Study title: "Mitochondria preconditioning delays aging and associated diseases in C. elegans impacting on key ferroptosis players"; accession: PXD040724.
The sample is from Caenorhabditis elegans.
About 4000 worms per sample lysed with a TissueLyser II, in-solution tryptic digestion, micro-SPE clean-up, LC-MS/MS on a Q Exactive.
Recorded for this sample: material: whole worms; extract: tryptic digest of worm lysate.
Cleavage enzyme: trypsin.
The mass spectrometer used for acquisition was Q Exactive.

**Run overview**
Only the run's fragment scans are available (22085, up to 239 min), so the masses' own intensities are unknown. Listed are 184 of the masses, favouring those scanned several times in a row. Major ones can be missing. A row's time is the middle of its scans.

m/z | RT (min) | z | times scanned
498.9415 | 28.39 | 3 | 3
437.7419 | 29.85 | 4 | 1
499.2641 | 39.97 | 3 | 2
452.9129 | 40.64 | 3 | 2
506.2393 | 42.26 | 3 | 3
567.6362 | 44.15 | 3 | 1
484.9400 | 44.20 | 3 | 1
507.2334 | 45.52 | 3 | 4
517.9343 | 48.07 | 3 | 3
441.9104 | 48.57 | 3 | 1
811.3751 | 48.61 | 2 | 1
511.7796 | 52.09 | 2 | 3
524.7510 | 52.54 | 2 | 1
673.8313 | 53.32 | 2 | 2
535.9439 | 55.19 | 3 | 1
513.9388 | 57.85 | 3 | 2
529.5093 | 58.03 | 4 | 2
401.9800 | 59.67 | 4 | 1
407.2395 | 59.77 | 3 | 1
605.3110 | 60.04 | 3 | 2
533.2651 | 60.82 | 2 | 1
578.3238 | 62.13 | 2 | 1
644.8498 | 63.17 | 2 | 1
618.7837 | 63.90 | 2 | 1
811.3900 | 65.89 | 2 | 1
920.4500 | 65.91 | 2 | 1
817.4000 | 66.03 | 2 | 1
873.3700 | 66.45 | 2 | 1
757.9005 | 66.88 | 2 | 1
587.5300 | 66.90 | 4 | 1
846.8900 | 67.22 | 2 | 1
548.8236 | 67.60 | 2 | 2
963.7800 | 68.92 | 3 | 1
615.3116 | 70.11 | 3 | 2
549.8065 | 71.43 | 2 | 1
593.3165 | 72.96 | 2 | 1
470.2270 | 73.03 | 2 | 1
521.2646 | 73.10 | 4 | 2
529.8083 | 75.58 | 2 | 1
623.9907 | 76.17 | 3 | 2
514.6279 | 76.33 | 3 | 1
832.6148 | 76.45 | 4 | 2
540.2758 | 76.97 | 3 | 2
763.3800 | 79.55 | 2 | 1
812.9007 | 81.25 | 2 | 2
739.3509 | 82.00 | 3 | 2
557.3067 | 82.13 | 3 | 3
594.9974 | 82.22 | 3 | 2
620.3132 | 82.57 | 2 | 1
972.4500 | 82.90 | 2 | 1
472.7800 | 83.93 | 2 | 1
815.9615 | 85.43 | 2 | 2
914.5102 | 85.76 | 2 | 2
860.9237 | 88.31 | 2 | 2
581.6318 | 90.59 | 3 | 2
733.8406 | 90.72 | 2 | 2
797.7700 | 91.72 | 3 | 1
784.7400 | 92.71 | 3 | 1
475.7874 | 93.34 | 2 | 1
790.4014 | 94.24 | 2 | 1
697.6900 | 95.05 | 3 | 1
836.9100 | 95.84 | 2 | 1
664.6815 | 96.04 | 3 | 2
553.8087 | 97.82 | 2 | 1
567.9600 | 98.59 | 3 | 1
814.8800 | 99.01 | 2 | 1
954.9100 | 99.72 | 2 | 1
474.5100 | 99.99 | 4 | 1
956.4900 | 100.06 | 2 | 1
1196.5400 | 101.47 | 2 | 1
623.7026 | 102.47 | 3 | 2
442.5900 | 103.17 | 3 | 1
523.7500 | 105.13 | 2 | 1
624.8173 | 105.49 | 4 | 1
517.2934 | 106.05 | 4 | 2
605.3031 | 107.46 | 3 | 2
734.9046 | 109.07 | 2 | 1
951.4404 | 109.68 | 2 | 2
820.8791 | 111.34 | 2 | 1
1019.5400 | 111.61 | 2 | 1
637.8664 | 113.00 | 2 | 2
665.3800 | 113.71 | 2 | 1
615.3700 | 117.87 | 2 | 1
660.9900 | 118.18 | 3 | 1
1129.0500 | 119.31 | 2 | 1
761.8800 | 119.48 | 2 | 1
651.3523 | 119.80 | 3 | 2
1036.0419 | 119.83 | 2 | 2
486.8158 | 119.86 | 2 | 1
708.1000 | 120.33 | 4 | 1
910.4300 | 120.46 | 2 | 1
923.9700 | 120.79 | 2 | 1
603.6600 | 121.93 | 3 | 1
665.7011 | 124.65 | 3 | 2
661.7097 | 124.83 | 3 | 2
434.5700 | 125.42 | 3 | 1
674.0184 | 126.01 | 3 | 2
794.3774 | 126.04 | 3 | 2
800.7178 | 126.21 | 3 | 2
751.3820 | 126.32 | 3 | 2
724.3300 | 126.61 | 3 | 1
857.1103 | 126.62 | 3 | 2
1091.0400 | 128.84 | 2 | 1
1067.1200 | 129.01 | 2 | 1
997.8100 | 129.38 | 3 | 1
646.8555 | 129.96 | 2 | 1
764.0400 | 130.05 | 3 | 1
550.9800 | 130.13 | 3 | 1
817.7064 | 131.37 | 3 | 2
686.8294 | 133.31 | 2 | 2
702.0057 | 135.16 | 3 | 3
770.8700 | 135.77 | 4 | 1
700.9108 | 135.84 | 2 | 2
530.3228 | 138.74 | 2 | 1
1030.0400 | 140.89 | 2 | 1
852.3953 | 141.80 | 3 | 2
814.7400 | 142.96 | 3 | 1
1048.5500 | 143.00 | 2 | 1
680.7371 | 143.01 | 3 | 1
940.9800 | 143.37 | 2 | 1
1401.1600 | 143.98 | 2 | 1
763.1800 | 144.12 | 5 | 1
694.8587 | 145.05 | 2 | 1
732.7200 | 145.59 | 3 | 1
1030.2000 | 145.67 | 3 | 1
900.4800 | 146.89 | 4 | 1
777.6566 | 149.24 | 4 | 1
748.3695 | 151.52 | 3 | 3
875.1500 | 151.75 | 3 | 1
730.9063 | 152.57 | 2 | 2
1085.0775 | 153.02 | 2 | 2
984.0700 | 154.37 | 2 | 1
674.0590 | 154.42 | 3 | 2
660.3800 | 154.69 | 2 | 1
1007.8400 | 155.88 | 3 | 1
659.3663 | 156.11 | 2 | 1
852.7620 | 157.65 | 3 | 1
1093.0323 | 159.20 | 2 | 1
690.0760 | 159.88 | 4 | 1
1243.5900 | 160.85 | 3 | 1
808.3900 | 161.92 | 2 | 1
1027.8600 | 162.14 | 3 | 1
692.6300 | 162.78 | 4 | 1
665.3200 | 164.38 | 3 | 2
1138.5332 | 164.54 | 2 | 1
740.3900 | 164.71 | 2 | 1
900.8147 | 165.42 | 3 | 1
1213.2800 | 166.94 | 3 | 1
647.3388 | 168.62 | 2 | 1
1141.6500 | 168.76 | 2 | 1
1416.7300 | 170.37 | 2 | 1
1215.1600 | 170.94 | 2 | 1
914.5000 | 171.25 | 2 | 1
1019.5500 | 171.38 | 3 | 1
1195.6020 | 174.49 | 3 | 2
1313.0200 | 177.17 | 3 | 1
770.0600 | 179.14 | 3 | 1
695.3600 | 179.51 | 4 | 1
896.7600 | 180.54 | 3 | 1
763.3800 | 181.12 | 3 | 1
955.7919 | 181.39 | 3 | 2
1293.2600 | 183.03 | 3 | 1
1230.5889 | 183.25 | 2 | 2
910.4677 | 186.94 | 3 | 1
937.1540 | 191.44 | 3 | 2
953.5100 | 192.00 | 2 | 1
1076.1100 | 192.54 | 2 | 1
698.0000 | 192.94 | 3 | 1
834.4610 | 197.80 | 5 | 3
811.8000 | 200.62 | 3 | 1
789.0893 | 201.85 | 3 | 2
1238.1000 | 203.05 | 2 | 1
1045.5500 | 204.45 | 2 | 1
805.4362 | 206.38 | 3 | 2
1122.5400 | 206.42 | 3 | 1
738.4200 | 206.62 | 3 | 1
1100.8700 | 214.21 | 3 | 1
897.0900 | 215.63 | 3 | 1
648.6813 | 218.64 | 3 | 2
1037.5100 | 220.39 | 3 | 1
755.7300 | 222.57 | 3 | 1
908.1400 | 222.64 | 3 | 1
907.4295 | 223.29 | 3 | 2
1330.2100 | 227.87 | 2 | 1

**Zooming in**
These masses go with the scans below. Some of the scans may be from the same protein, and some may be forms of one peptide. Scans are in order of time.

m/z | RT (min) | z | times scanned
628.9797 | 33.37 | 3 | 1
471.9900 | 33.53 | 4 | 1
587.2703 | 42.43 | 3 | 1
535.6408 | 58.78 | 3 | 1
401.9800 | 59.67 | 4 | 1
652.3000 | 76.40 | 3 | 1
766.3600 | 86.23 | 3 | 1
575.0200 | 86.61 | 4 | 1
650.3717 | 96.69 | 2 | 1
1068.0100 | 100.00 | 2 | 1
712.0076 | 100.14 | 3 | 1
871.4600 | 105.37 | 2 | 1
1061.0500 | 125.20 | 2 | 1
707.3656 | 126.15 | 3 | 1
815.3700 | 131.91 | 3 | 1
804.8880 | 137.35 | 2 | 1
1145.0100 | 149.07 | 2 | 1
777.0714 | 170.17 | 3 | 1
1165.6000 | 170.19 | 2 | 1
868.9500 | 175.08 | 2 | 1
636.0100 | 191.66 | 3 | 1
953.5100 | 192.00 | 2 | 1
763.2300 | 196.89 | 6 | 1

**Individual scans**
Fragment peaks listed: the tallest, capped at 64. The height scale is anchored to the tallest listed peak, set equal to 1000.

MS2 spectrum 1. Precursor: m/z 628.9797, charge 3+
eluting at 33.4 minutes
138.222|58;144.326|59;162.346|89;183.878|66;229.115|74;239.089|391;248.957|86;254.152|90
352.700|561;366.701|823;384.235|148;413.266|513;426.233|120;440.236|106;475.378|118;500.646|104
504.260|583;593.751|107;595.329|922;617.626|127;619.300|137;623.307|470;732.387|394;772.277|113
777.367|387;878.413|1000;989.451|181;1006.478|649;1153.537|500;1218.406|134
Candidate: RGVAPNHFQTSAGNC[Carbamidomethyl]LR [fairly high]
Source protein: Small ribosomal subunit protein eS19 (rps-19, O18650)
Annotation:
138.222|58 <n/a>;144.326|59 <n/a>;162.346|89 <n/a>;183.878|66 <n/a>;229.115|74 <n/a>;239.089|391 <n/a>;248.957|86 <n/a>;254.152|90 <n/a>
352.700|561 <n/a>;366.701|823 <b7++>;384.235|148 <b4>;413.266|513 <n/a>;426.233|120 <n/a>;440.236|106 <b8++>;475.378|118 <n/a>;500.646|104 <n/a>
504.260|583 <b9++>;593.751|107 <n/a>;595.329|922 <b6>;617.626|127 <n/a>;619.300|137 <y5>;623.307|470 <prec-NH3+++>;732.387|394 <b7>;772.277|113 <n/a>
777.367|387 <y7>;878.413|1000 <y8>;989.451|181 <y9-NH3>;1006.478|649 <y9>;1153.537|500 <y10>;1218.406|134 <n/a>

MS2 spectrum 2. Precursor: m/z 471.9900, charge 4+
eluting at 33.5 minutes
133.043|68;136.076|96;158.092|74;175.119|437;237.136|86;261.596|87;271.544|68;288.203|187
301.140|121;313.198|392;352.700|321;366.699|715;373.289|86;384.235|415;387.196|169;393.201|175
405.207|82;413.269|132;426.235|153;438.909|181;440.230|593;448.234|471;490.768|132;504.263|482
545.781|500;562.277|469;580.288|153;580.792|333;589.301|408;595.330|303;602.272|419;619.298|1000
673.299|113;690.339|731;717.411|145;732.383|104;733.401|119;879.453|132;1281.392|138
Same neutral mass as scan 1, at another charge and at about the same time. Recurring here: that scan's b4, b6, b7, b7++, b8++, b9++ and y5.
Candidate: RGVAPNHFQTSAGNC[Carbamidomethyl]LR [fairly high]
Source protein: Small ribosomal subunit protein eS19 (rps-19, O18650)
Annotation:
133.043|68 <C(cam) immonium>;136.076|96 <n/a>;158.092|74 <y1-NH3>;175.119|437 <y1>;237.136|86 <n/a>;261.596|87 <n/a>;271.544|68 <n/a>;288.203|187 <y2>
301.140|121 <n/a>;313.198|392 <b3>;352.700|321 <n/a>;366.699|715 <b7++>;373.289|86 <n/a>;384.235|415 <b4>;387.196|169 <n/a>;393.201|175 <n/a>
405.207|82 <n/a>;413.269|132 <n/a>;426.235|153 <n/a>;438.909|181 <n/a>;440.230|593 <b8++>;448.234|471 <y3>;490.768|132 <n/a>;504.263|482 <b9++>
545.781|500 <b10-H2O++>;562.277|469 <y4>;580.288|153 <n/a>;580.792|333 <n/a>;589.301|408 <b11-H2O++>;595.330|303 <b6>;602.272|419 <y5-NH3>;619.298|1000 <y5>
673.299|113 <n/a>;690.339|731 <y6>;717.411|145 <n/a>;732.383|104 <b7>;733.401|119 <n/a>;879.453|132 <b8>;1281.392|138 <n/a>

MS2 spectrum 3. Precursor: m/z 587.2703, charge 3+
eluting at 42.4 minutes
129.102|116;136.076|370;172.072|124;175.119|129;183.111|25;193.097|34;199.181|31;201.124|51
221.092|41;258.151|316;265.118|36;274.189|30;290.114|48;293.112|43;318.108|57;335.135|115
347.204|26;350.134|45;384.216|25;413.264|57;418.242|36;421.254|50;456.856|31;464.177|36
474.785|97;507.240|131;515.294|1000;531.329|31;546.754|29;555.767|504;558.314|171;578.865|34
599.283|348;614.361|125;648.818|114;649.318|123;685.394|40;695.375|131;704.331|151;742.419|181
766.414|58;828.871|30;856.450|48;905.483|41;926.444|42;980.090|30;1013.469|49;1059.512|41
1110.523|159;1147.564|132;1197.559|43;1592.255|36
Candidate: NGYEVSPSC[Carbamidomethyl]AHHFVR [high]
Source protein: Proteasome subunit beta type-2 (pbs-4, P91477)
Annotation:
129.102|116 <n/a>;136.076|370 <Y immonium>;172.072|124 <b2>;175.119|129 <y1>;183.111|25 <n/a>;193.097|34 <internal GY-CO>;199.181|31 <n/a>;201.124|51 <n/a>
221.092|41 <internal GY>;258.151|316 <n/a>;265.118|36 <internal YE-CO>;274.189|30 <y2>;290.114|48 <n/a>;293.112|43 <internal YE>;318.108|57 <b3-NH3>;335.135|115 <b3>
347.204|26 <n/a>;350.134|45 <internal GYE>;384.216|25 <n/a>;413.264|57 <n/a>;418.242|36 <n/a>;421.254|50 <y3>;456.856|31 <n/a>;464.177|36 <b4>
474.785|97 <n/a>;507.240|131 <y8++>;515.294|1000 <n/a>;531.329|31 <n/a>;546.754|29 <n/a>;555.767|504 <y9++>;558.314|171 <y4>;578.865|34 <n/a>
599.283|348 <y10++>;614.361|125 <n/a>;648.818|114 <y11++>;649.318|123 <y11++ isotope>;685.394|40 <n/a>;695.375|131 <y5>;704.331|151 <y12-H2O++>;742.419|181 <n/a>
766.414|58 <y6>;828.871|30 <n/a>;856.450|48 <n/a>;905.483|41 <n/a>;926.444|42 <y7>;980.090|30 <n/a>;1013.469|49 <y8>;1059.512|41 <n/a>
1110.523|159 <y9>;1147.564|132 <n/a>;1197.559|43 <y10>;1592.255|36 <n/a>

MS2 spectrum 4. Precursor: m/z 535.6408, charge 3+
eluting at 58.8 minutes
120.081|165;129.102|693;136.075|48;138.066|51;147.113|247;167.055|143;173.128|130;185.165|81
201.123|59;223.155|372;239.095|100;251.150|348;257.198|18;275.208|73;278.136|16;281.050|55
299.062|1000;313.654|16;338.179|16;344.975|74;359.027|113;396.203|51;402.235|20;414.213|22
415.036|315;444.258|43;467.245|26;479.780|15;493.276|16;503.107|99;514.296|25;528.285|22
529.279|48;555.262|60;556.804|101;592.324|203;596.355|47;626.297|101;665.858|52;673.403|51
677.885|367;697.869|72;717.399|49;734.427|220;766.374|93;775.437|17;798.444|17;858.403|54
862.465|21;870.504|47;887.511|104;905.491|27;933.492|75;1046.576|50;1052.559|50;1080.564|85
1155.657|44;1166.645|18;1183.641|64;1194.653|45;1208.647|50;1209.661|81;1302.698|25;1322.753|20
Candidate: HLYFRPAGIGAFKK [high]
Source protein: Small ribosomal subunit protein eS19 (rps-19, O18650)
Annotation:
120.081|165 <F immonium>;129.102|693 <y1-H2O>;136.075|48 <Y immonium>;138.066|51 <n/a>;147.113|247 <y1>;167.055|143 <n/a>;173.128|130 <n/a>;185.165|81 <n/a>
201.123|59 <n/a>;223.155|372 <a2>;239.095|100 <n/a>;251.150|348 <b2>;257.198|18 <y2-H2O>;275.208|73 <y2>;278.136|16 <n/a>;281.050|55 <n/a>
299.062|1000 <n/a>;313.654|16 <n/a>;338.179|16 <n/a>;344.975|74 <n/a>;359.027|113 <n/a>;396.203|51 <b3-H2O>;402.235|20 <n/a>;414.213|22 <b3>
415.036|315 <n/a>;444.258|43 <n/a>;467.245|26 <n/a>;479.780|15 <n/a>;493.276|16 <n/a>;503.107|99 <n/a>;514.296|25 <n/a>;528.285|22 <n/a>
529.279|48 <n/a>;555.262|60 <n/a>;556.804|101 <b10++>;592.324|203 <b11++>;596.355|47 <y11++>;626.297|101 <n/a>;665.858|52 <b12++>;673.403|51 <n/a>
677.885|367 <y12++>;697.869|72 <n/a>;717.399|49 <n/a>;734.427|220 <y13++>;766.374|93 <n/a>;775.437|17 <n/a>;798.444|17 <n/a>;858.403|54 <n/a>
862.465|21 <n/a>;870.504|47 <n/a>;887.511|104 <n/a>;905.491|27 <n/a>;933.492|75 <n/a>;1046.576|50 <n/a>;1052.559|50 <n/a>;1080.564|85 <n/a>
1155.657|44 <n/a>;1166.645|18 <n/a>;1183.641|64 <b11>;1194.653|45 <n/a>;1208.647|50 <n/a>;1209.661|81 <n/a>;1302.698|25 <n/a>;1322.753|20 <n/a>

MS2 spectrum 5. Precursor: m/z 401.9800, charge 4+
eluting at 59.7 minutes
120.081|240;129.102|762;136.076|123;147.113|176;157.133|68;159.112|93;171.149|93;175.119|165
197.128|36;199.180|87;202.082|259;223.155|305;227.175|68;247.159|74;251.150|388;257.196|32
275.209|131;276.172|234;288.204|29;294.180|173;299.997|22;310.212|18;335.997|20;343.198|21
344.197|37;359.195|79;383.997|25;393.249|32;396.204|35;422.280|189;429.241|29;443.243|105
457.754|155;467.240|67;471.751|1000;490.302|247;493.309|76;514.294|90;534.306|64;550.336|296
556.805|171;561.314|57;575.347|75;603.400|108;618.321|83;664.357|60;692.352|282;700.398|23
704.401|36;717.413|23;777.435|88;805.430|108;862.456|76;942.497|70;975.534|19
The same neutral mass as scan 4, at another charge. Recurring here: that scan's b2, b10++, y1 and y2.
Candidate: HLYFRPAGIGAFKK [high]
Source protein: Small ribosomal subunit protein eS19 (rps-19, O18650)
Annotation:
120.081|240 <F immonium>;129.102|762 <y1-H2O>;136.076|123 <Y immonium>;147.113|176 <y1>;157.133|68 <n/a>;159.112|93 <n/a>;171.149|93 <n/a>;175.119|165 <n/a>
197.128|36 <n/a>;199.180|87 <n/a>;202.082|259 <n/a>;223.155|305 <a2>;227.175|68 <n/a>;247.159|74 <y4++>;251.150|388 <b2>;257.196|32 <y2-H2O>
275.209|131 <y2>;276.172|234 <internal FK>;288.204|29 <n/a>;294.180|173 <n/a>;299.997|22 <n/a>;310.212|18 <n/a>;335.997|20 <n/a>;343.198|21 <n/a>
344.197|37 <n/a>;359.195|79 <b5++>;383.997|25 <n/a>;393.249|32 <n/a>;396.204|35 <b3-H2O>;422.280|189 <y3>;429.241|29 <n/a>;443.243|105 <b7++>
457.754|155 <n/a>;467.240|67 <internal YFR>;471.751|1000 <b8++>;490.302|247 <n/a>;493.309|76 <y4>;514.294|90 <n/a>;534.306|64 <n/a>;550.336|296 <y5>
556.805|171 <b10++>;561.314|57 <n/a>;575.347|75 <n/a>;603.400|108 <n/a>;618.321|83 <n/a>;664.357|60 <n/a>;692.352|282 <n/a>;700.398|23 <n/a>
704.401|36 <n/a>;717.413|23 <n/a>;777.435|88 <n/a>;805.430|108 <n/a>;862.456|76 <n/a>;942.497|70 <b8>;975.534|19 <n/a>

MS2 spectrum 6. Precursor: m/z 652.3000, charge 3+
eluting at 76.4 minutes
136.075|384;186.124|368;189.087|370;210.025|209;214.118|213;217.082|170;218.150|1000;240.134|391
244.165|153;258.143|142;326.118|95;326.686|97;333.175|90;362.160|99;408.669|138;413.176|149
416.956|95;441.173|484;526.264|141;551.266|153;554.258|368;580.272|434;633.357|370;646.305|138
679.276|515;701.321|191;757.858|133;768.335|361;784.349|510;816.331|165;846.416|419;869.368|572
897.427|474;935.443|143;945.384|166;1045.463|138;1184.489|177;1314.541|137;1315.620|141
Candidate: SESHLTEIIEHAC[Carbamidomethyl]DDAK [high]
Source protein: DUF3456 domain-containing protein (CELE_F01F1.15, Q95QN1)
Annotation:
136.075|384 <n/a>;186.124|368 <n/a>;189.087|370 <a2>;210.025|209 <n/a>;214.118|213 <n/a>;217.082|170 <b2>;218.150|1000 <y2>;240.134|391 <n/a>
244.165|153 <n/a>;258.143|142 <n/a>;326.118|95 <n/a>;326.686|97 <n/a>;333.175|90 <y3>;362.160|99 <n/a>;408.669|138 <y7++>;413.176|149 <a4>
416.956|95 <n/a>;441.173|484 <b4>;526.264|141 <a5>;551.266|153 <y14+++>;554.258|368 <b5>;580.272|434 <y15+++>;633.357|370 <n/a>;646.305|138 <n/a>
679.276|515 <y6>;701.321|191 <y12++>;757.858|133 <y13++>;768.335|361 <n/a>;784.349|510 <b7>;816.331|165 <y7>;846.416|419 <n/a>;869.368|572 <b15++>
897.427|474 <b8>;935.443|143 <n/a>;945.384|166 <y8>;1045.463|138 <n/a>;1184.489|177 <n/a>;1314.541|137 <n/a>;1315.620|141 <n/a>

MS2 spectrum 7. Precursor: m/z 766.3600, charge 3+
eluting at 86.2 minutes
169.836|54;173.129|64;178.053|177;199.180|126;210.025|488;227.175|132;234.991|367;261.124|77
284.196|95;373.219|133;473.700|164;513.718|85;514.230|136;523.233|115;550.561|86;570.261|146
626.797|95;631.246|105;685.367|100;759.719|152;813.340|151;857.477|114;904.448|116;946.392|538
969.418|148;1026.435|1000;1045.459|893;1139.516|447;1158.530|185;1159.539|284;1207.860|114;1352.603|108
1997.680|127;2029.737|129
Candidate: SQDHYTVDVLIGGYDDKEDK [fairly high]
Source protein: Proteasome subunit beta type-2 (pbs-4, P91477)
Annotation:
169.836|54 <n/a>;173.129|64 <n/a>;178.053|177 <n/a>;199.180|126 <internal LI-CO>;210.025|488 <n/a>;227.175|132 <internal LI>;234.991|367 <n/a>;261.124|77 <n/a>
284.196|95 <internal LIG>;373.219|133 <n/a>;473.700|164 <b8++>;513.718|85 <y9++>;514.230|136 <b9-H2O++>;523.233|115 <b9++>;550.561|86 <n/a>;570.261|146 <y10++>
626.797|95 <y11++>;631.246|105 <b5>;685.367|100 <n/a>;759.719|152 <n/a>;813.340|151 <b7-H2O>;857.477|114 <n/a>;904.448|116 <n/a>;946.392|538 <b8>
969.418|148 <y8>;1026.435|1000 <y9>;1045.459|893 <b9>;1139.516|447 <y10>;1158.530|185 <b10>;1159.539|284 <n/a>;1207.860|114 <n/a>;1352.603|108 <n/a>
1997.680|127 <n/a>;2029.737|129 <n/a>

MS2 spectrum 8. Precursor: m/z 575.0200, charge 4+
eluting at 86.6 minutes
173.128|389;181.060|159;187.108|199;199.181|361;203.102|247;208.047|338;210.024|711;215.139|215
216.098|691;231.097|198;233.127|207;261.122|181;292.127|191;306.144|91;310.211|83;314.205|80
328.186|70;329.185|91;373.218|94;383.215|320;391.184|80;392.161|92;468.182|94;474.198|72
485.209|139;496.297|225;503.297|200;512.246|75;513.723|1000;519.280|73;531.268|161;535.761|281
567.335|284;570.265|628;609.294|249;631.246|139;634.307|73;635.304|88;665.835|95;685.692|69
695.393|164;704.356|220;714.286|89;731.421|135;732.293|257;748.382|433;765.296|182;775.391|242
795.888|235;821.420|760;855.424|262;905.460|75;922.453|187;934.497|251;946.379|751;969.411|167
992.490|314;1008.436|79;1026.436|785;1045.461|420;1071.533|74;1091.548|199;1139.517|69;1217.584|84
The same neutral mass as scan 7, in a different charge state and at about the same time. The peaks in common include that scan's b5, b8, b9, y8, y9, y9++, y10 and y10++.
Candidate: SQDHYTVDVLIGGYDDKEDK [high]
Source protein: Proteasome subunit beta type-2 (pbs-4, P91477)
Annotation:
173.128|389 <n/a>;181.060|159 <n/a>;187.108|199 <n/a>;199.181|361 <n/a>;203.102|247 <n/a>;208.047|338 <n/a>;210.024|711 <n/a>;215.139|215 <n/a>
216.098|691 <b2>;231.097|198 <n/a>;233.127|207 <n/a>;261.122|181 <n/a>;292.127|191 <n/a>;306.144|91 <n/a>;310.211|83 <n/a>;314.205|80 <n/a>
328.186|70 <internal DVL>;329.185|91 <n/a>;373.218|94 <n/a>;383.215|320 <n/a>;391.184|80 <y3>;392.161|92 <n/a>;468.182|94 <b4>;474.198|72 <n/a>
485.209|139 <y8++>;496.297|225 <n/a>;503.297|200 <n/a>;512.246|75 <n/a>;513.723|1000 <y9++>;519.280|73 <y4>;531.268|161 <n/a>;535.761|281 <n/a>
567.335|284 <n/a>;570.265|628 <y10++>;609.294|249 <n/a>;631.246|139 <b5>;634.307|73 <y5>;635.304|88 <n/a>;665.835|95 <n/a>;685.692|69 <n/a>
695.393|164 <n/a>;704.356|220 <n/a>;714.286|89 <b6-H2O>;731.421|135 <n/a>;732.293|257 <b6>;748.382|433 <n/a>;765.296|182 <n/a>;775.391|242 <n/a>
795.888|235 <n/a>;821.420|760 <n/a>;855.424|262 <n/a>;905.460|75 <n/a>;922.453|187 <n/a>;934.497|251 <n/a>;946.379|751 <b8>;969.411|167 <y8>
992.490|314 <n/a>;1008.436|79 <y9-H2O>;1026.436|785 <y9>;1045.461|420 <b9>;1071.533|74 <n/a>;1091.548|199 <n/a>;1139.517|69 <y10>;1217.584|84 <n/a>

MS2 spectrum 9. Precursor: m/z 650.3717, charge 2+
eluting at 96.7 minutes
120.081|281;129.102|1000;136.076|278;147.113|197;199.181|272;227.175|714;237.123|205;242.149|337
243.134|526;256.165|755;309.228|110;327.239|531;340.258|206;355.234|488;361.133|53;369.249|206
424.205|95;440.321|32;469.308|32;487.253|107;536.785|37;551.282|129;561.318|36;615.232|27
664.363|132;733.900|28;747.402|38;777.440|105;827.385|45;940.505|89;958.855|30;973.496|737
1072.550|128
Candidate: VKVPEWSDLVK [high]
Source protein: Small ribosomal subunit protein eS19 (rps-19, O18650)
Annotation:
120.081|281 <n/a>;129.102|1000 <y1-H2O>;136.076|278 <n/a>;147.113|197 <y1>;199.181|272 <n/a>;227.175|714 <n/a>;237.123|205 <n/a>;242.149|337 <n/a>
243.134|526 <n/a>;256.165|755 <n/a>;309.228|110 <b3-H2O>;327.239|531 <b3>;340.258|206 <n/a>;355.234|488 <n/a>;361.133|53 <n/a>;369.249|206 <n/a>
424.205|95 <n/a>;440.321|32 <n/a>;469.308|32 <n/a>;487.253|107 <y8++>;536.785|37 <y9++>;551.282|129 <n/a>;561.318|36 <y5>;615.232|27 <n/a>
664.363|132 <n/a>;733.900|28 <n/a>;747.402|38 <y6>;777.440|105 <n/a>;827.385|45 <n/a>;940.505|89 <n/a>;958.855|30 <n/a>;973.496|737 <y8>
1072.550|128 <y9>

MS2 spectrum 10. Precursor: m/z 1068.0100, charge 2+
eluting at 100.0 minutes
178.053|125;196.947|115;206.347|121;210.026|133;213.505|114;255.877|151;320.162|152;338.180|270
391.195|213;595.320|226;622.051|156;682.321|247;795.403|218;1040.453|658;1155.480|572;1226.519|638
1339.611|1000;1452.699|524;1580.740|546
Candidate: ATFAYGAILADSENDKEYR picked at isotope +1 [high]
Source protein: Proteasome subunit beta type-2 (pbs-4, P91477)
Annotation:
178.053|125 <n/a>;196.947|115 <n/a>;206.347|121 <n/a>;210.026|133 <n/a>;213.505|114 <n/a>;255.877|151 <n/a>;320.162|152 <b3>;338.180|270 <y2>
391.195|213 <b4>;595.320|226 <y4>;622.051|156 <n/a>;682.321|247 <b7>;795.403|218 <b8>;1040.453|658 <y8>;1155.480|572 <y9>;1226.519|638 <y10>
1339.611|1000 <y11>;1452.699|524 <y12>;1580.740|546 <y14>

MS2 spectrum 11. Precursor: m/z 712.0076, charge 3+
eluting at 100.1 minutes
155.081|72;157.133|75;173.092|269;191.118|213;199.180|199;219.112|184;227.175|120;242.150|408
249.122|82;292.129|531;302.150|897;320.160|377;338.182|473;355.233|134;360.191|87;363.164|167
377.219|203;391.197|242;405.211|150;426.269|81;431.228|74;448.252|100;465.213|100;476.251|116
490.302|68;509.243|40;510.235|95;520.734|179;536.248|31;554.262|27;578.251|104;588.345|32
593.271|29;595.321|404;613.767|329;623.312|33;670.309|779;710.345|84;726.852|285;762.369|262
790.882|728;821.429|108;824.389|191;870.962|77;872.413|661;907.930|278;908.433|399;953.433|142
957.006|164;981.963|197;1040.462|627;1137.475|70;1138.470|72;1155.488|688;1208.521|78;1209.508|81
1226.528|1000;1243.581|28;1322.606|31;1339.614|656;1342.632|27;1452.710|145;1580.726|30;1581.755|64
Candidate: ATFAYGAILADSENDKEYR [high]
Source protein: Proteasome subunit beta type-2 (pbs-4, P91477)
Annotation:
155.081|72 <b2-H2O>;157.133|75 <n/a>;173.092|269 <b2>;191.118|213 <internal FA-CO>;199.180|199 <internal IL-CO>;219.112|184 <internal FA>;227.175|120 <internal IL>;242.150|408 <internal GAI>
249.122|82 <internal TF>;292.129|531 <internal AYG>;302.150|897 <b3-H2O>;320.160|377 <b3>;338.182|473 <y2>;355.233|134 <internal GAIL>;360.191|87 <n/a>;363.164|167 <internal AYGA>
377.219|203 <n/a>;391.197|242 <b4>;405.211|150 <internal YGAI>;426.269|81 <n/a>;431.228|74 <n/a>;448.252|100 <n/a>;465.213|100 <n/a>;476.251|116 <n/a>
490.302|68 <n/a>;509.243|40 <n/a>;510.235|95 <n/a>;520.734|179 <y8++>;536.248|31 <b5-H2O>;554.262|27 <b5>;578.251|104 <y9++>;588.345|32 <n/a>
593.271|29 <b6-H2O>;595.321|404 <y4>;613.767|329 <y10++>;623.312|33 <n/a>;670.309|779 <y11++>;710.345|84 <y5>;726.852|285 <y12++>;762.369|262 <y13++>
790.882|728 <y14++>;821.429|108 <n/a>;824.389|191 <y6>;870.962|77 <n/a>;872.413|661 <y15++>;907.930|278 <y16++>;908.433|399 <y16++ isotope>;953.433|142 <y7>
957.006|164 <n/a>;981.963|197 <n/a>;1040.462|627 <y8>;1137.475|70 <y9-H2O>;1138.470|72 <y9-NH3>;1155.488|688 <y9>;1208.521|78 <y10-H2O>;1209.508|81 <y10-NH3>
1226.528|1000 <y10>;1243.581|28 <n/a>;1322.606|31 <n/a>;1339.614|656 <y11>;1342.632|27 <n/a>;1452.710|145 <n/a>;1580.726|30 <n/a>;1581.755|64 <n/a>

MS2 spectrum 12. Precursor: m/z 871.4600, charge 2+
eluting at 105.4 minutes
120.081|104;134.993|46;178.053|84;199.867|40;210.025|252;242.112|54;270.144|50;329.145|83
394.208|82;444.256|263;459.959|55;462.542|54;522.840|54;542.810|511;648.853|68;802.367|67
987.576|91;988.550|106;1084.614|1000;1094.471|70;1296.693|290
Candidate: VSTASPDPPSFVLPTAR [fairly high]
Source protein: Protein Phosphatase Four Regulatory subunit (ppfr-2, P91198)
Annotation:
120.081|104 <F immonium>;134.993|46 <n/a>;178.053|84 <n/a>;199.867|40 <n/a>;210.025|252 <n/a>;242.112|54 <n/a>;270.144|50 <b3-H2O>;329.145|83 <n/a>
394.208|82 <n/a>;444.256|263 <y4>;459.959|55 <n/a>;462.542|54 <n/a>;522.840|54 <n/a>;542.810|511 <y10++>;648.853|68 <y12++>;802.367|67 <n/a>
987.576|91 <n/a>;988.550|106 <n/a>;1084.614|1000 <y10>;1094.471|70 <n/a>;1296.693|290 <y12>

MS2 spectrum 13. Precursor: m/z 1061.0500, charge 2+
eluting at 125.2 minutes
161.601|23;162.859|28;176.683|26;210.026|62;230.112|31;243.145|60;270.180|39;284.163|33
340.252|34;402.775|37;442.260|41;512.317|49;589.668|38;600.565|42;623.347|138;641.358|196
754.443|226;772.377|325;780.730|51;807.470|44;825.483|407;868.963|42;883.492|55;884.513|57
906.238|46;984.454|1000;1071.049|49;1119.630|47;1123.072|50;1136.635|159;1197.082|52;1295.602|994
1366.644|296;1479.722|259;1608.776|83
Candidate: LGVNKELAPVDPDWFYTR picked at isotope +1 [fairly high]
Source protein: Small ribosomal subunit protein eS19 (rps-19, O18650)
Annotation:
161.601|23 <n/a>;162.859|28 <n/a>;176.683|26 <n/a>;210.026|62 <n/a>;230.112|31 <n/a>;243.145|60 <internal NK>;270.180|39 <b3>;284.163|33 <n/a>
340.252|34 <n/a>;402.775|37 <n/a>;442.260|41 <n/a>;512.317|49 <b5>;589.668|38 <n/a>;600.565|42 <n/a>;623.347|138 <b6-H2O>;641.358|196 <b6>
754.443|226 <b7>;772.377|325 <y5>;780.730|51 <n/a>;807.470|44 <b8-H2O>;825.483|407 <b8>;868.963|42 <n/a>;883.492|55 <n/a>;884.513|57 <n/a>
906.238|46 <n/a>;984.454|1000 <y7>;1071.049|49 <n/a>;1119.630|47 <n/a>;1123.072|50 <n/a>;1136.635|159 <b11>;1197.082|52 <n/a>;1295.602|994 <y10>
1366.644|296 <y11>;1479.722|259 <y12>;1608.776|83 <y13>

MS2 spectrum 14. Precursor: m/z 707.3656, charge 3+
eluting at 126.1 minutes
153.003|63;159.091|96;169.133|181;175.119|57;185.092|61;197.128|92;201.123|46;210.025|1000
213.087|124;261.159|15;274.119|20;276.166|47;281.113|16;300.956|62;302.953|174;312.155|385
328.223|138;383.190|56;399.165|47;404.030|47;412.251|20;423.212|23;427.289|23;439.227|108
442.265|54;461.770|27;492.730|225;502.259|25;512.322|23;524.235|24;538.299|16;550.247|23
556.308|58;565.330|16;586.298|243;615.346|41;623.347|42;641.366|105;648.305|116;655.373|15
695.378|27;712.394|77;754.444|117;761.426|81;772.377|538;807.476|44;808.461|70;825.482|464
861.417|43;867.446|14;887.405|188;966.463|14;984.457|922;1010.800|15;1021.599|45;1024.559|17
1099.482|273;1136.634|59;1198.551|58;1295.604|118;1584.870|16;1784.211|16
Candidate: LGVNKELAPVDPDWFYTR [high]
Source protein: Small ribosomal subunit protein eS19 (rps-19, O18650)
Annotation:
153.003|63 <n/a>;159.091|96 <W immonium>;169.133|181 <internal PV-CO>;175.119|57 <y1>;185.092|61 <internal DP-CO>;197.128|92 <internal PV>;201.123|46 <n/a>;210.025|1000 <n/a>
213.087|124 <internal DP>;261.159|15 <n/a>;274.119|20 <n/a>;276.166|47 <y2>;281.113|16 <n/a>;300.956|62 <n/a>;302.953|174 <n/a>;312.155|385 <internal PVD>
328.223|138 <n/a>;383.190|56 <internal APVD>;399.165|47 <internal PDW>;404.030|47 <n/a>;412.251|20 <n/a>;423.212|23 <n/a>;427.289|23 <n/a>;439.227|108 <y3>
442.265|54 <internal KELA>;461.770|27 <b9++>;492.730|225 <y7++>;502.259|25 <n/a>;512.322|23 <b5>;524.235|24 <internal PVDPD>;538.299|16 <n/a>;550.247|23 <y8++>
556.308|58 <n/a>;565.330|16 <n/a>;586.298|243 <y4>;615.346|41 <n/a>;623.347|42 <b6-H2O>;641.366|105 <b6>;648.305|116 <y10++>;655.373|15 <n/a>
695.378|27 <n/a>;712.394|77 <n/a>;754.444|117 <b7>;761.426|81 <n/a>;772.377|538 <y5>;807.476|44 <b8-H2O>;808.461|70 <b8-NH3>;825.482|464 <b8>
861.417|43 <n/a>;867.446|14 <n/a>;887.405|188 <y6>;966.463|14 <n/a>;984.457|922 <y7>;1010.800|15 <n/a>;1021.599|45 <b10>;1024.559|17 <n/a>
1099.482|273 <y8>;1136.634|59 <b11>;1198.551|58 <y9>;1295.604|118 <y10>;1584.870|16 <n/a>;1784.211|16 <n/a>

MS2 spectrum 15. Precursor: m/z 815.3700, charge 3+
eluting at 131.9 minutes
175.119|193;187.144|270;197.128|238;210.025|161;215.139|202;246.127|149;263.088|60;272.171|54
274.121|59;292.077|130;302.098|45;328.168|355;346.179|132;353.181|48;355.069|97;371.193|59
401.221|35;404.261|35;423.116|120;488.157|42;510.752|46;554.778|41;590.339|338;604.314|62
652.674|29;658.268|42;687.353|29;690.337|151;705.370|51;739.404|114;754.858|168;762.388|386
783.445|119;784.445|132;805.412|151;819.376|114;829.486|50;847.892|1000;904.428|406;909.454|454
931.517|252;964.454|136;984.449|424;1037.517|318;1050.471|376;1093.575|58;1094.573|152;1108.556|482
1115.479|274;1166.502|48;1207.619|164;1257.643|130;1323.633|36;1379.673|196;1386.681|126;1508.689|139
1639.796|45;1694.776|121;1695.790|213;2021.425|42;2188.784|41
Candidate: LTMMC[Carbamidomethyl]IGEEGDVAQFGDWTKR [high]
Source protein: Proteasome subunit beta type-2 (pbs-4, P91477)
Annotation:
175.119|193 <y1>;187.144|270 <a2>;197.128|238 <b2-H2O>;210.025|161 <n/a>;215.139|202 <b2>;246.127|149 <internal C[Carbamidomethyl]I-CO>;263.088|60 <internal MM>;272.171|54 <n/a>
274.121|59 <internal C[Carbamidomethyl]I>;292.077|130 <internal MC[Carbamidomethyl]>;302.098|45 <internal EGD>;328.168|355 <b3-H2O>;346.179|132 <b3>;353.181|48 <n/a>;355.069|97 <n/a>;371.193|59 <n/a>
401.221|35 <n/a>;404.261|35 <y3>;423.116|120 <internal MMC[Carbamidomethyl]>;488.157|42 <n/a>;510.752|46 <y8-NH3++>;554.778|41 <y9++>;590.339|338 <y4>;604.314|62 <y10++>
652.674|29 <n/a>;658.268|42 <n/a>;687.353|29 <y5-H2O>;690.337|151 <y12++>;705.370|51 <y5>;739.404|114 <n/a>;754.858|168 <y13++>;762.388|386 <y6>
783.445|119 <n/a>;784.445|132 <n/a>;805.412|151 <n/a>;819.376|114 <y14++>;829.486|50 <n/a>;847.892|1000 <y15++>;904.428|406 <y16++>;909.454|454 <y7>
931.517|252 <n/a>;964.454|136 <n/a>;984.449|424 <y17++>;1037.517|318 <y8>;1050.471|376 <n/a>;1093.575|58 <n/a>;1094.573|152 <n/a>;1108.556|482 <y9>
1115.479|274 <y19++>;1166.502|48 <n/a>;1207.619|164 <y10>;1257.643|130 <n/a>;1323.633|36 <n/a>;1379.673|196 <y12>;1386.681|126 <n/a>;1508.689|139 <n/a>
1639.796|45 <n/a>;1694.776|121 <y15>;1695.790|213 <y15 isotope>;2021.425|42 <n/a>;2188.784|41 <n/a>

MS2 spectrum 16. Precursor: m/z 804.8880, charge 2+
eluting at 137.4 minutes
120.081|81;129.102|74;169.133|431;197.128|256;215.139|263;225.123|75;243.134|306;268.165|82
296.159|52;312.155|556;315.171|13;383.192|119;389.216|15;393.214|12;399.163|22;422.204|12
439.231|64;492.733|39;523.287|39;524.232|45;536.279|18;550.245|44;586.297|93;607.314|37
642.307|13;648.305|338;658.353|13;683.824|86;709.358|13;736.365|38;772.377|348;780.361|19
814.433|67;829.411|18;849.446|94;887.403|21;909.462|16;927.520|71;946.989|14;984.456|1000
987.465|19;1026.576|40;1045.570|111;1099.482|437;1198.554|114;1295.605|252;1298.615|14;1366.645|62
Compared with scan 14, the neutral mass is about 511.31 Da lighter. Recurring here: that scan's y6, y7, y7++, y8, y8++, y9, y10 and y10++. Moved by the same mass: that scan's b7 to 243.134 (b2 here).
Candidate: ELAPVDPDWFYTR [high]
Source protein: Small ribosomal subunit protein eS19 (rps-19, O18650)
Annotation:
120.081|81 <F immonium>;129.102|74 <n/a>;169.133|431 <internal PV-CO>;197.128|256 <internal PV>;215.139|263 <a2>;225.123|75 <b2-H2O>;243.134|306 <b2>;268.165|82 <internal APV>
296.159|52 <b3-H2O>;312.155|556 <internal PVD>;315.171|13 <n/a>;383.192|119 <internal APVD>;389.216|15 <n/a>;393.214|12 <b4-H2O>;399.163|22 <internal PDW>;422.204|12 <y3-NH3>
439.231|64 <y3>;492.733|39 <y7++>;523.287|39 <n/a>;524.232|45 <internal PVDPD>;536.279|18 <n/a>;550.245|44 <y8++>;586.297|93 <y4>;607.314|37 <b6-H2O>
642.307|13 <n/a>;648.305|338 <y10++>;658.353|13 <n/a>;683.824|86 <y11++>;709.358|13 <n/a>;736.365|38 <n/a>;772.377|348 <y5>;780.361|19 <n/a>
814.433|67 <n/a>;829.411|18 <n/a>;849.446|94 <n/a>;887.403|21 <y6>;909.462|16 <n/a>;927.520|71 <n/a>;946.989|14 <n/a>;984.456|1000 <y7>
987.465|19 <n/a>;1026.576|40 <n/a>;1045.570|111 <n/a>;1099.482|437 <y8>;1198.554|114 <y9>;1295.605|252 <y10>;1298.615|14 <n/a>;1366.645|62 <y11>
Probable co-eluting peptide: KVTLEDQIVQTNPVLEAFGNAK (3+, m/z 805.44): y4 389.216, y5 536.279, y7 736.365, b7 814.433, y8 849.446, b8 927.520, b9 1026.576, y10 1045.570

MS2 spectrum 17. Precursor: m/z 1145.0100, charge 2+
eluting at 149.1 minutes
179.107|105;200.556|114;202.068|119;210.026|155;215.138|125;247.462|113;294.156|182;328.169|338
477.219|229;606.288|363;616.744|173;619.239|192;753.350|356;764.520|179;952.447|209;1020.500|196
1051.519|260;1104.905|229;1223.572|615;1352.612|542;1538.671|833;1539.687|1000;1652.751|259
Candidate: LTMMC[Carbamidomethyl]IGEEGDVAQFGDWTK picked at isotope +1 [fairly high]
Source protein: Proteasome subunit beta type-2 (pbs-4, P91477)
Annotation:
179.107|105 <n/a>;200.556|114 <n/a>;202.068|119 <n/a>;210.026|155 <n/a>;215.138|125 <b2>;247.462|113 <n/a>;294.156|182 <n/a>;328.169|338 <b3-H2O>
477.219|229 <b4>;606.288|363 <y5>;616.744|173 <n/a>;619.239|192 <b5-H2O>;753.350|356 <y6>;764.520|179 <n/a>;952.447|209 <y8>;1020.500|196 <n/a>
1051.519|260 <y9>;1104.905|229 <n/a>;1223.572|615 <y11>;1352.612|542 <y12>;1538.671|833 <y14>;1539.687|1000 <y14 isotope>;1652.751|259 <n/a>

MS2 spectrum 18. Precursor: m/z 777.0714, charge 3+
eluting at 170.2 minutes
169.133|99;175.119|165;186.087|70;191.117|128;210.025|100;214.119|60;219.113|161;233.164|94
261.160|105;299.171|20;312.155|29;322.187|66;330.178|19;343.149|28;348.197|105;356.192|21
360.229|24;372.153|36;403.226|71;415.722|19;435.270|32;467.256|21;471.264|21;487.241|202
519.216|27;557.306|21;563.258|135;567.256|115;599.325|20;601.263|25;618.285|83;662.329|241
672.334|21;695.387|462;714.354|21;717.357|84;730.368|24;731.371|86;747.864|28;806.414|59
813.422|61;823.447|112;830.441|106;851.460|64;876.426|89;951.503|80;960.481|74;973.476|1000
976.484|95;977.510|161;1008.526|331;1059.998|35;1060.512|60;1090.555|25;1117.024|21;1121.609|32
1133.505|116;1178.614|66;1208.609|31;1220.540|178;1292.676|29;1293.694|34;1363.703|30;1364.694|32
Candidate: AFLGSVDYLANGLGQQPYLFR [high]
Source protein: Proteasome subunit beta type-2 (pbs-4, P91477)
Annotation:
169.133|99 <n/a>;175.119|165 <y1>;186.087|70 <n/a>;191.117|128 <a2>;210.025|100 <n/a>;214.119|60 <n/a>;219.113|161 <b2>;233.164|94 <n/a>
261.160|105 <n/a>;299.171|20 <internal LAN>;312.155|29 <n/a>;322.187|66 <y2>;330.178|19 <n/a>;343.149|28 <n/a>;348.197|105 <y5++>;356.192|21 <internal LANG>
360.229|24 <n/a>;372.153|36 <n/a>;403.226|71 <n/a>;415.722|19 <n/a>;435.270|32 <y3>;467.256|21 <n/a>;471.264|21 <n/a>;487.241|202 <n/a>
519.216|27 <n/a>;557.306|21 <b6-H2O>;563.258|135 <n/a>;567.256|115 <n/a>;599.325|20 <n/a>;601.263|25 <n/a>;618.285|83 <n/a>;662.329|241 <n/a>
672.334|21 <b7-H2O>;695.387|462 <y5>;714.354|21 <n/a>;717.357|84 <n/a>;730.368|24 <n/a>;731.371|86 <n/a>;747.864|28 <n/a>;806.414|59 <y6-NH3>
813.422|61 <n/a>;823.447|112 <y6>;830.441|106 <n/a>;851.460|64 <n/a>;876.426|89 <n/a>;951.503|80 <y7>;960.481|74 <n/a>;973.476|1000 <n/a>
976.484|95 <n/a>;977.510|161 <n/a>;1008.526|331 <y8>;1059.998|35 <n/a>;1060.512|60 <n/a>;1090.555|25 <n/a>;1117.024|21 <n/a>;1121.609|32 <y9>
1133.505|116 <n/a>;1178.614|66 <n/a>;1208.609|31 <n/a>;1220.540|178 <n/a>;1292.676|29 <y11>;1293.694|34 <n/a>;1363.703|30 <y12>;1364.694|32 <n/a>

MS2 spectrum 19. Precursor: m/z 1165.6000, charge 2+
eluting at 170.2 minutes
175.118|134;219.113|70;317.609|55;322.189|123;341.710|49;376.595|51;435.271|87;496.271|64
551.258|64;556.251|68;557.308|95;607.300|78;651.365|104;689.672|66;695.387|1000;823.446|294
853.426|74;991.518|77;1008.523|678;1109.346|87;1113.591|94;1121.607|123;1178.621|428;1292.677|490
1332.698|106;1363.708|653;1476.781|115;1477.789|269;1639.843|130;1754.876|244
Candidate: AFLGSVDYLANGLGQQPYLFR picked at isotope +1 [high]
Source protein: Proteasome subunit beta type-2 (pbs-4, P91477)
Annotation:
175.118|134 <y1>;219.113|70 <b2>;317.609|55 <n/a>;322.189|123 <y2>;341.710|49 <n/a>;376.595|51 <n/a>;435.271|87 <y3>;496.271|64 <n/a>
551.258|64 <n/a>;556.251|68 <n/a>;557.308|95 <b6-H2O>;607.300|78 <n/a>;651.365|104 <n/a>;689.672|66 <n/a>;695.387|1000 <y5>;823.446|294 <y6>
853.426|74 <n/a>;991.518|77 <n/a>;1008.523|678 <y8>;1109.346|87 <n/a>;1113.591|94 <n/a>;1121.607|123 <y9>;1178.621|428 <y10>;1292.677|490 <y11>
1332.698|106 <n/a>;1363.708|653 <y12>;1476.781|115 <y13>;1477.789|269 <y13 isotope>;1639.843|130 <y14>;1754.876|244 <y15>

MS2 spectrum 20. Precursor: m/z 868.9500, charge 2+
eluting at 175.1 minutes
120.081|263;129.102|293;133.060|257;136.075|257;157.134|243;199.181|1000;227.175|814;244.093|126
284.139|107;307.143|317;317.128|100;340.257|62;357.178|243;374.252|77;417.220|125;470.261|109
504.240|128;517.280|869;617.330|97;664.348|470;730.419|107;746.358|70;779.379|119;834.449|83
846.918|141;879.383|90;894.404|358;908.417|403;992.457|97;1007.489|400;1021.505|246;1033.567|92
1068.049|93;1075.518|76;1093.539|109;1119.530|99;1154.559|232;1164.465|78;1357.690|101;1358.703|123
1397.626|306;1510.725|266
Candidate: IIIDQFLDDFPLC[Carbamidomethyl]K [high]
Source protein: EIF3k (CELE_T16G1.9, Q9U367)
Annotation:
120.081|263 <F immonium>;129.102|293 <y1-H2O>;133.060|257 <n/a>;136.075|257 <n/a>;157.134|243 <n/a>;199.181|1000 <a2>;227.175|814 <b2>;244.093|126 <internal DQ>
284.139|107 <n/a>;307.143|317 <y2>;317.128|100 <n/a>;340.257|62 <b3>;357.178|243 <internal IDQ>;374.252|77 <n/a>;417.220|125 <n/a>;470.261|109 <internal IIDQ>
504.240|128 <y8++>;517.280|869 <y4>;617.330|97 <n/a>;664.348|470 <y5>;730.419|107 <b6>;746.358|70 <n/a>;779.379|119 <y6>;834.449|83 <n/a>
846.918|141 <n/a>;879.383|90 <n/a>;894.404|358 <y7>;908.417|403 <n/a>;992.457|97 <n/a>;1007.489|400 <y8>;1021.505|246 <n/a>;1033.567|92 <n/a>
1068.049|93 <n/a>;1075.518|76 <n/a>;1093.539|109 <n/a>;1119.530|99 <n/a>;1154.559|232 <y9>;1164.465|78 <n/a>;1357.690|101 <n/a>;1358.703|123 <n/a>
1397.626|306 <y11>;1510.725|266 <y12>

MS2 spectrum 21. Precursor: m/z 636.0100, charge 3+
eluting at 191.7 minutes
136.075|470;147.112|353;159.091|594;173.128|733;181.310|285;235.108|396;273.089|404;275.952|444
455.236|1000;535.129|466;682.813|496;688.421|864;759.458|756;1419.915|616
Candidate: NTLLNWAADFATLEVVK picked at isotope +1 [medium]
Source protein: EIF3k (CELE_T16G1.9, Q9U367), if the peptide is right
Annotation:
136.075|470 <n/a>;147.112|353 <y1>;159.091|594 <W immonium>;173.128|733 <y3++>;181.310|285 <n/a>;235.108|396 <n/a>;273.089|404 <n/a>;275.952|444 <n/a>
455.236|1000 <n/a>;535.129|466 <n/a>;682.813|496 <n/a>;688.421|864 <y6>;759.458|756 <y7>;1419.915|616 <n/a>

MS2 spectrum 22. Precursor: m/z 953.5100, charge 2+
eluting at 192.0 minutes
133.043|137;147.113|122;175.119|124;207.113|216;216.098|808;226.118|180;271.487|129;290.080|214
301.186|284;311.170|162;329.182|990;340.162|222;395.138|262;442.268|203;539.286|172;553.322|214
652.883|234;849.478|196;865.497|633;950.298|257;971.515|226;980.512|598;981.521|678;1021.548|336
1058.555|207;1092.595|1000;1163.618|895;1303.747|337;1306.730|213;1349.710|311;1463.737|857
Candidate: NTLLNWAADFATLEVVK picked at isotope +1 [high]
Source protein: EIF3k (CELE_T16G1.9, Q9U367)
Annotation:
133.043|137 <n/a>;147.113|122 <y1>;175.119|124 <n/a>;207.113|216 <n/a>;216.098|808 <b2>;226.118|180 <n/a>;271.487|129 <n/a>;290.080|214 <n/a>
301.186|284 <a3>;311.170|162 <b3-H2O>;329.182|990 <b3>;340.162|222 <n/a>;395.138|262 <n/a>;442.268|203 <b4>;539.286|172 <b5-NH3>;553.322|214 <n/a>
652.883|234 <n/a>;849.478|196 <n/a>;865.497|633 <n/a>;950.298|257 <n/a>;971.515|226 <n/a>;980.512|598 <n/a>;981.521|678 <n/a>;1021.548|336 <y9>
1058.555|207 <n/a>;1092.595|1000 <y10>;1163.618|895 <y11>;1303.747|337 <n/a>;1306.730|213 <n/a>;1349.710|311 <y12>;1463.737|857 <n/a>

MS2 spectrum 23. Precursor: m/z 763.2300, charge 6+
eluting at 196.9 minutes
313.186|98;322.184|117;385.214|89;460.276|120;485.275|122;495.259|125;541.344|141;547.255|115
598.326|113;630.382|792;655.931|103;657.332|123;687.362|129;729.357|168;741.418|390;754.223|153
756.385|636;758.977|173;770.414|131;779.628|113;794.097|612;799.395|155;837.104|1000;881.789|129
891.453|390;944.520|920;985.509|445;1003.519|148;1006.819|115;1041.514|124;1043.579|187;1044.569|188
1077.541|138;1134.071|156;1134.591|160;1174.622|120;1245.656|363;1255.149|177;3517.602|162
Candidate: no reliable match

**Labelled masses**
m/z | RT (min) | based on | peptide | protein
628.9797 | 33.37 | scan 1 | RGVAPNHFQTSAGNC[Carbamidomethyl]LR | rps-19
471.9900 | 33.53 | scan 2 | RGVAPNHFQTSAGNC[Carbamidomethyl]LR | rps-19
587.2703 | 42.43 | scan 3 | NGYEVSPSC[Carbamidomethyl]AHHFVR | pbs-4
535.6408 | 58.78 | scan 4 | HLYFRPAGIGAFKK | rps-19
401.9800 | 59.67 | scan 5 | HLYFRPAGIGAFKK | rps-19
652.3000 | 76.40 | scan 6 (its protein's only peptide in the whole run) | SESHLTEIIEHAC[Carbamidomethyl]DDAK | DUF3456 domain-containing protein (Q95QN1) (rests on one peptide)
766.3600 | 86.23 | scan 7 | SQDHYTVDVLIGGYDDKEDK | pbs-4
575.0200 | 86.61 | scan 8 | SQDHYTVDVLIGGYDDKEDK | pbs-4
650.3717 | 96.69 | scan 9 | VKVPEWSDLVK | rps-19
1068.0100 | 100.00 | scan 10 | ATFAYGAILADSENDKEYR picked at isotope +1 | pbs-4
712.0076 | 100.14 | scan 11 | ATFAYGAILADSENDKEYR | pbs-4
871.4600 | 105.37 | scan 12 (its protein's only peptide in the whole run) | VSTASPDPPSFVLPTAR | ppfr-2 (rests on one peptide)
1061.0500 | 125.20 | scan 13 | LGVNKELAPVDPDWFYTR picked at isotope +1 | rps-19
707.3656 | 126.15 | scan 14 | LGVNKELAPVDPDWFYTR | rps-19
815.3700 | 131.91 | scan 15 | LTMMC[Carbamidomethyl]IGEEGDVAQFGDWTKR | pbs-4
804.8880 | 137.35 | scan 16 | ELAPVDPDWFYTR | rps-19
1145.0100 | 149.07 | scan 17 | LTMMC[Carbamidomethyl]IGEEGDVAQFGDWTK picked at isotope +1 | pbs-4
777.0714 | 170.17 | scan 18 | AFLGSVDYLANGLGQQPYLFR | pbs-4
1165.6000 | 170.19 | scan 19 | AFLGSVDYLANGLGQQPYLFR picked at isotope +1 | pbs-4
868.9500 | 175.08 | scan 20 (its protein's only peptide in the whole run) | IIIDQFLDDFPLC[Carbamidomethyl]K | EIF3k (Q9U367) (rests on one peptide)
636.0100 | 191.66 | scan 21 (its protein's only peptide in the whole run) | NTLLNWAADFATLEVVK picked at isotope +1 (uncertain) | EIF3k (Q9U367), if the peptide is right (rests on one peptide)
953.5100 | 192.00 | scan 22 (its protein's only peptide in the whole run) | NTLLNWAADFATLEVVK picked at isotope +1 | EIF3k (Q9U367) (rests on one peptide)
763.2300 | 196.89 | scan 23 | unknown | -

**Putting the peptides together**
- Scans 1, 2, 4, 5, 9, 13, 14 and 16: 5 peptides of Small ribosomal subunit protein eS19 (rps-19, O18650). These scans cover residues 29-57, 64-77 and 85-101 of its 146 residues.
- Scans 3, 7, 8, 10, 11, 15, 17, 18 and 19: 6 peptides of Proteasome subunit beta type-2 (pbs-4, P91477). These scans cover residues 20-38, 43-63, 72-86 and 95-135 of its 199 residues.
- Scans 20 and 22: 2 peptides of EIF3k (CELE_T16G1.9, Q9U367). These scans cover residues 132-148 and 547-560 of its 945 residues. Scan 21 may belong here too.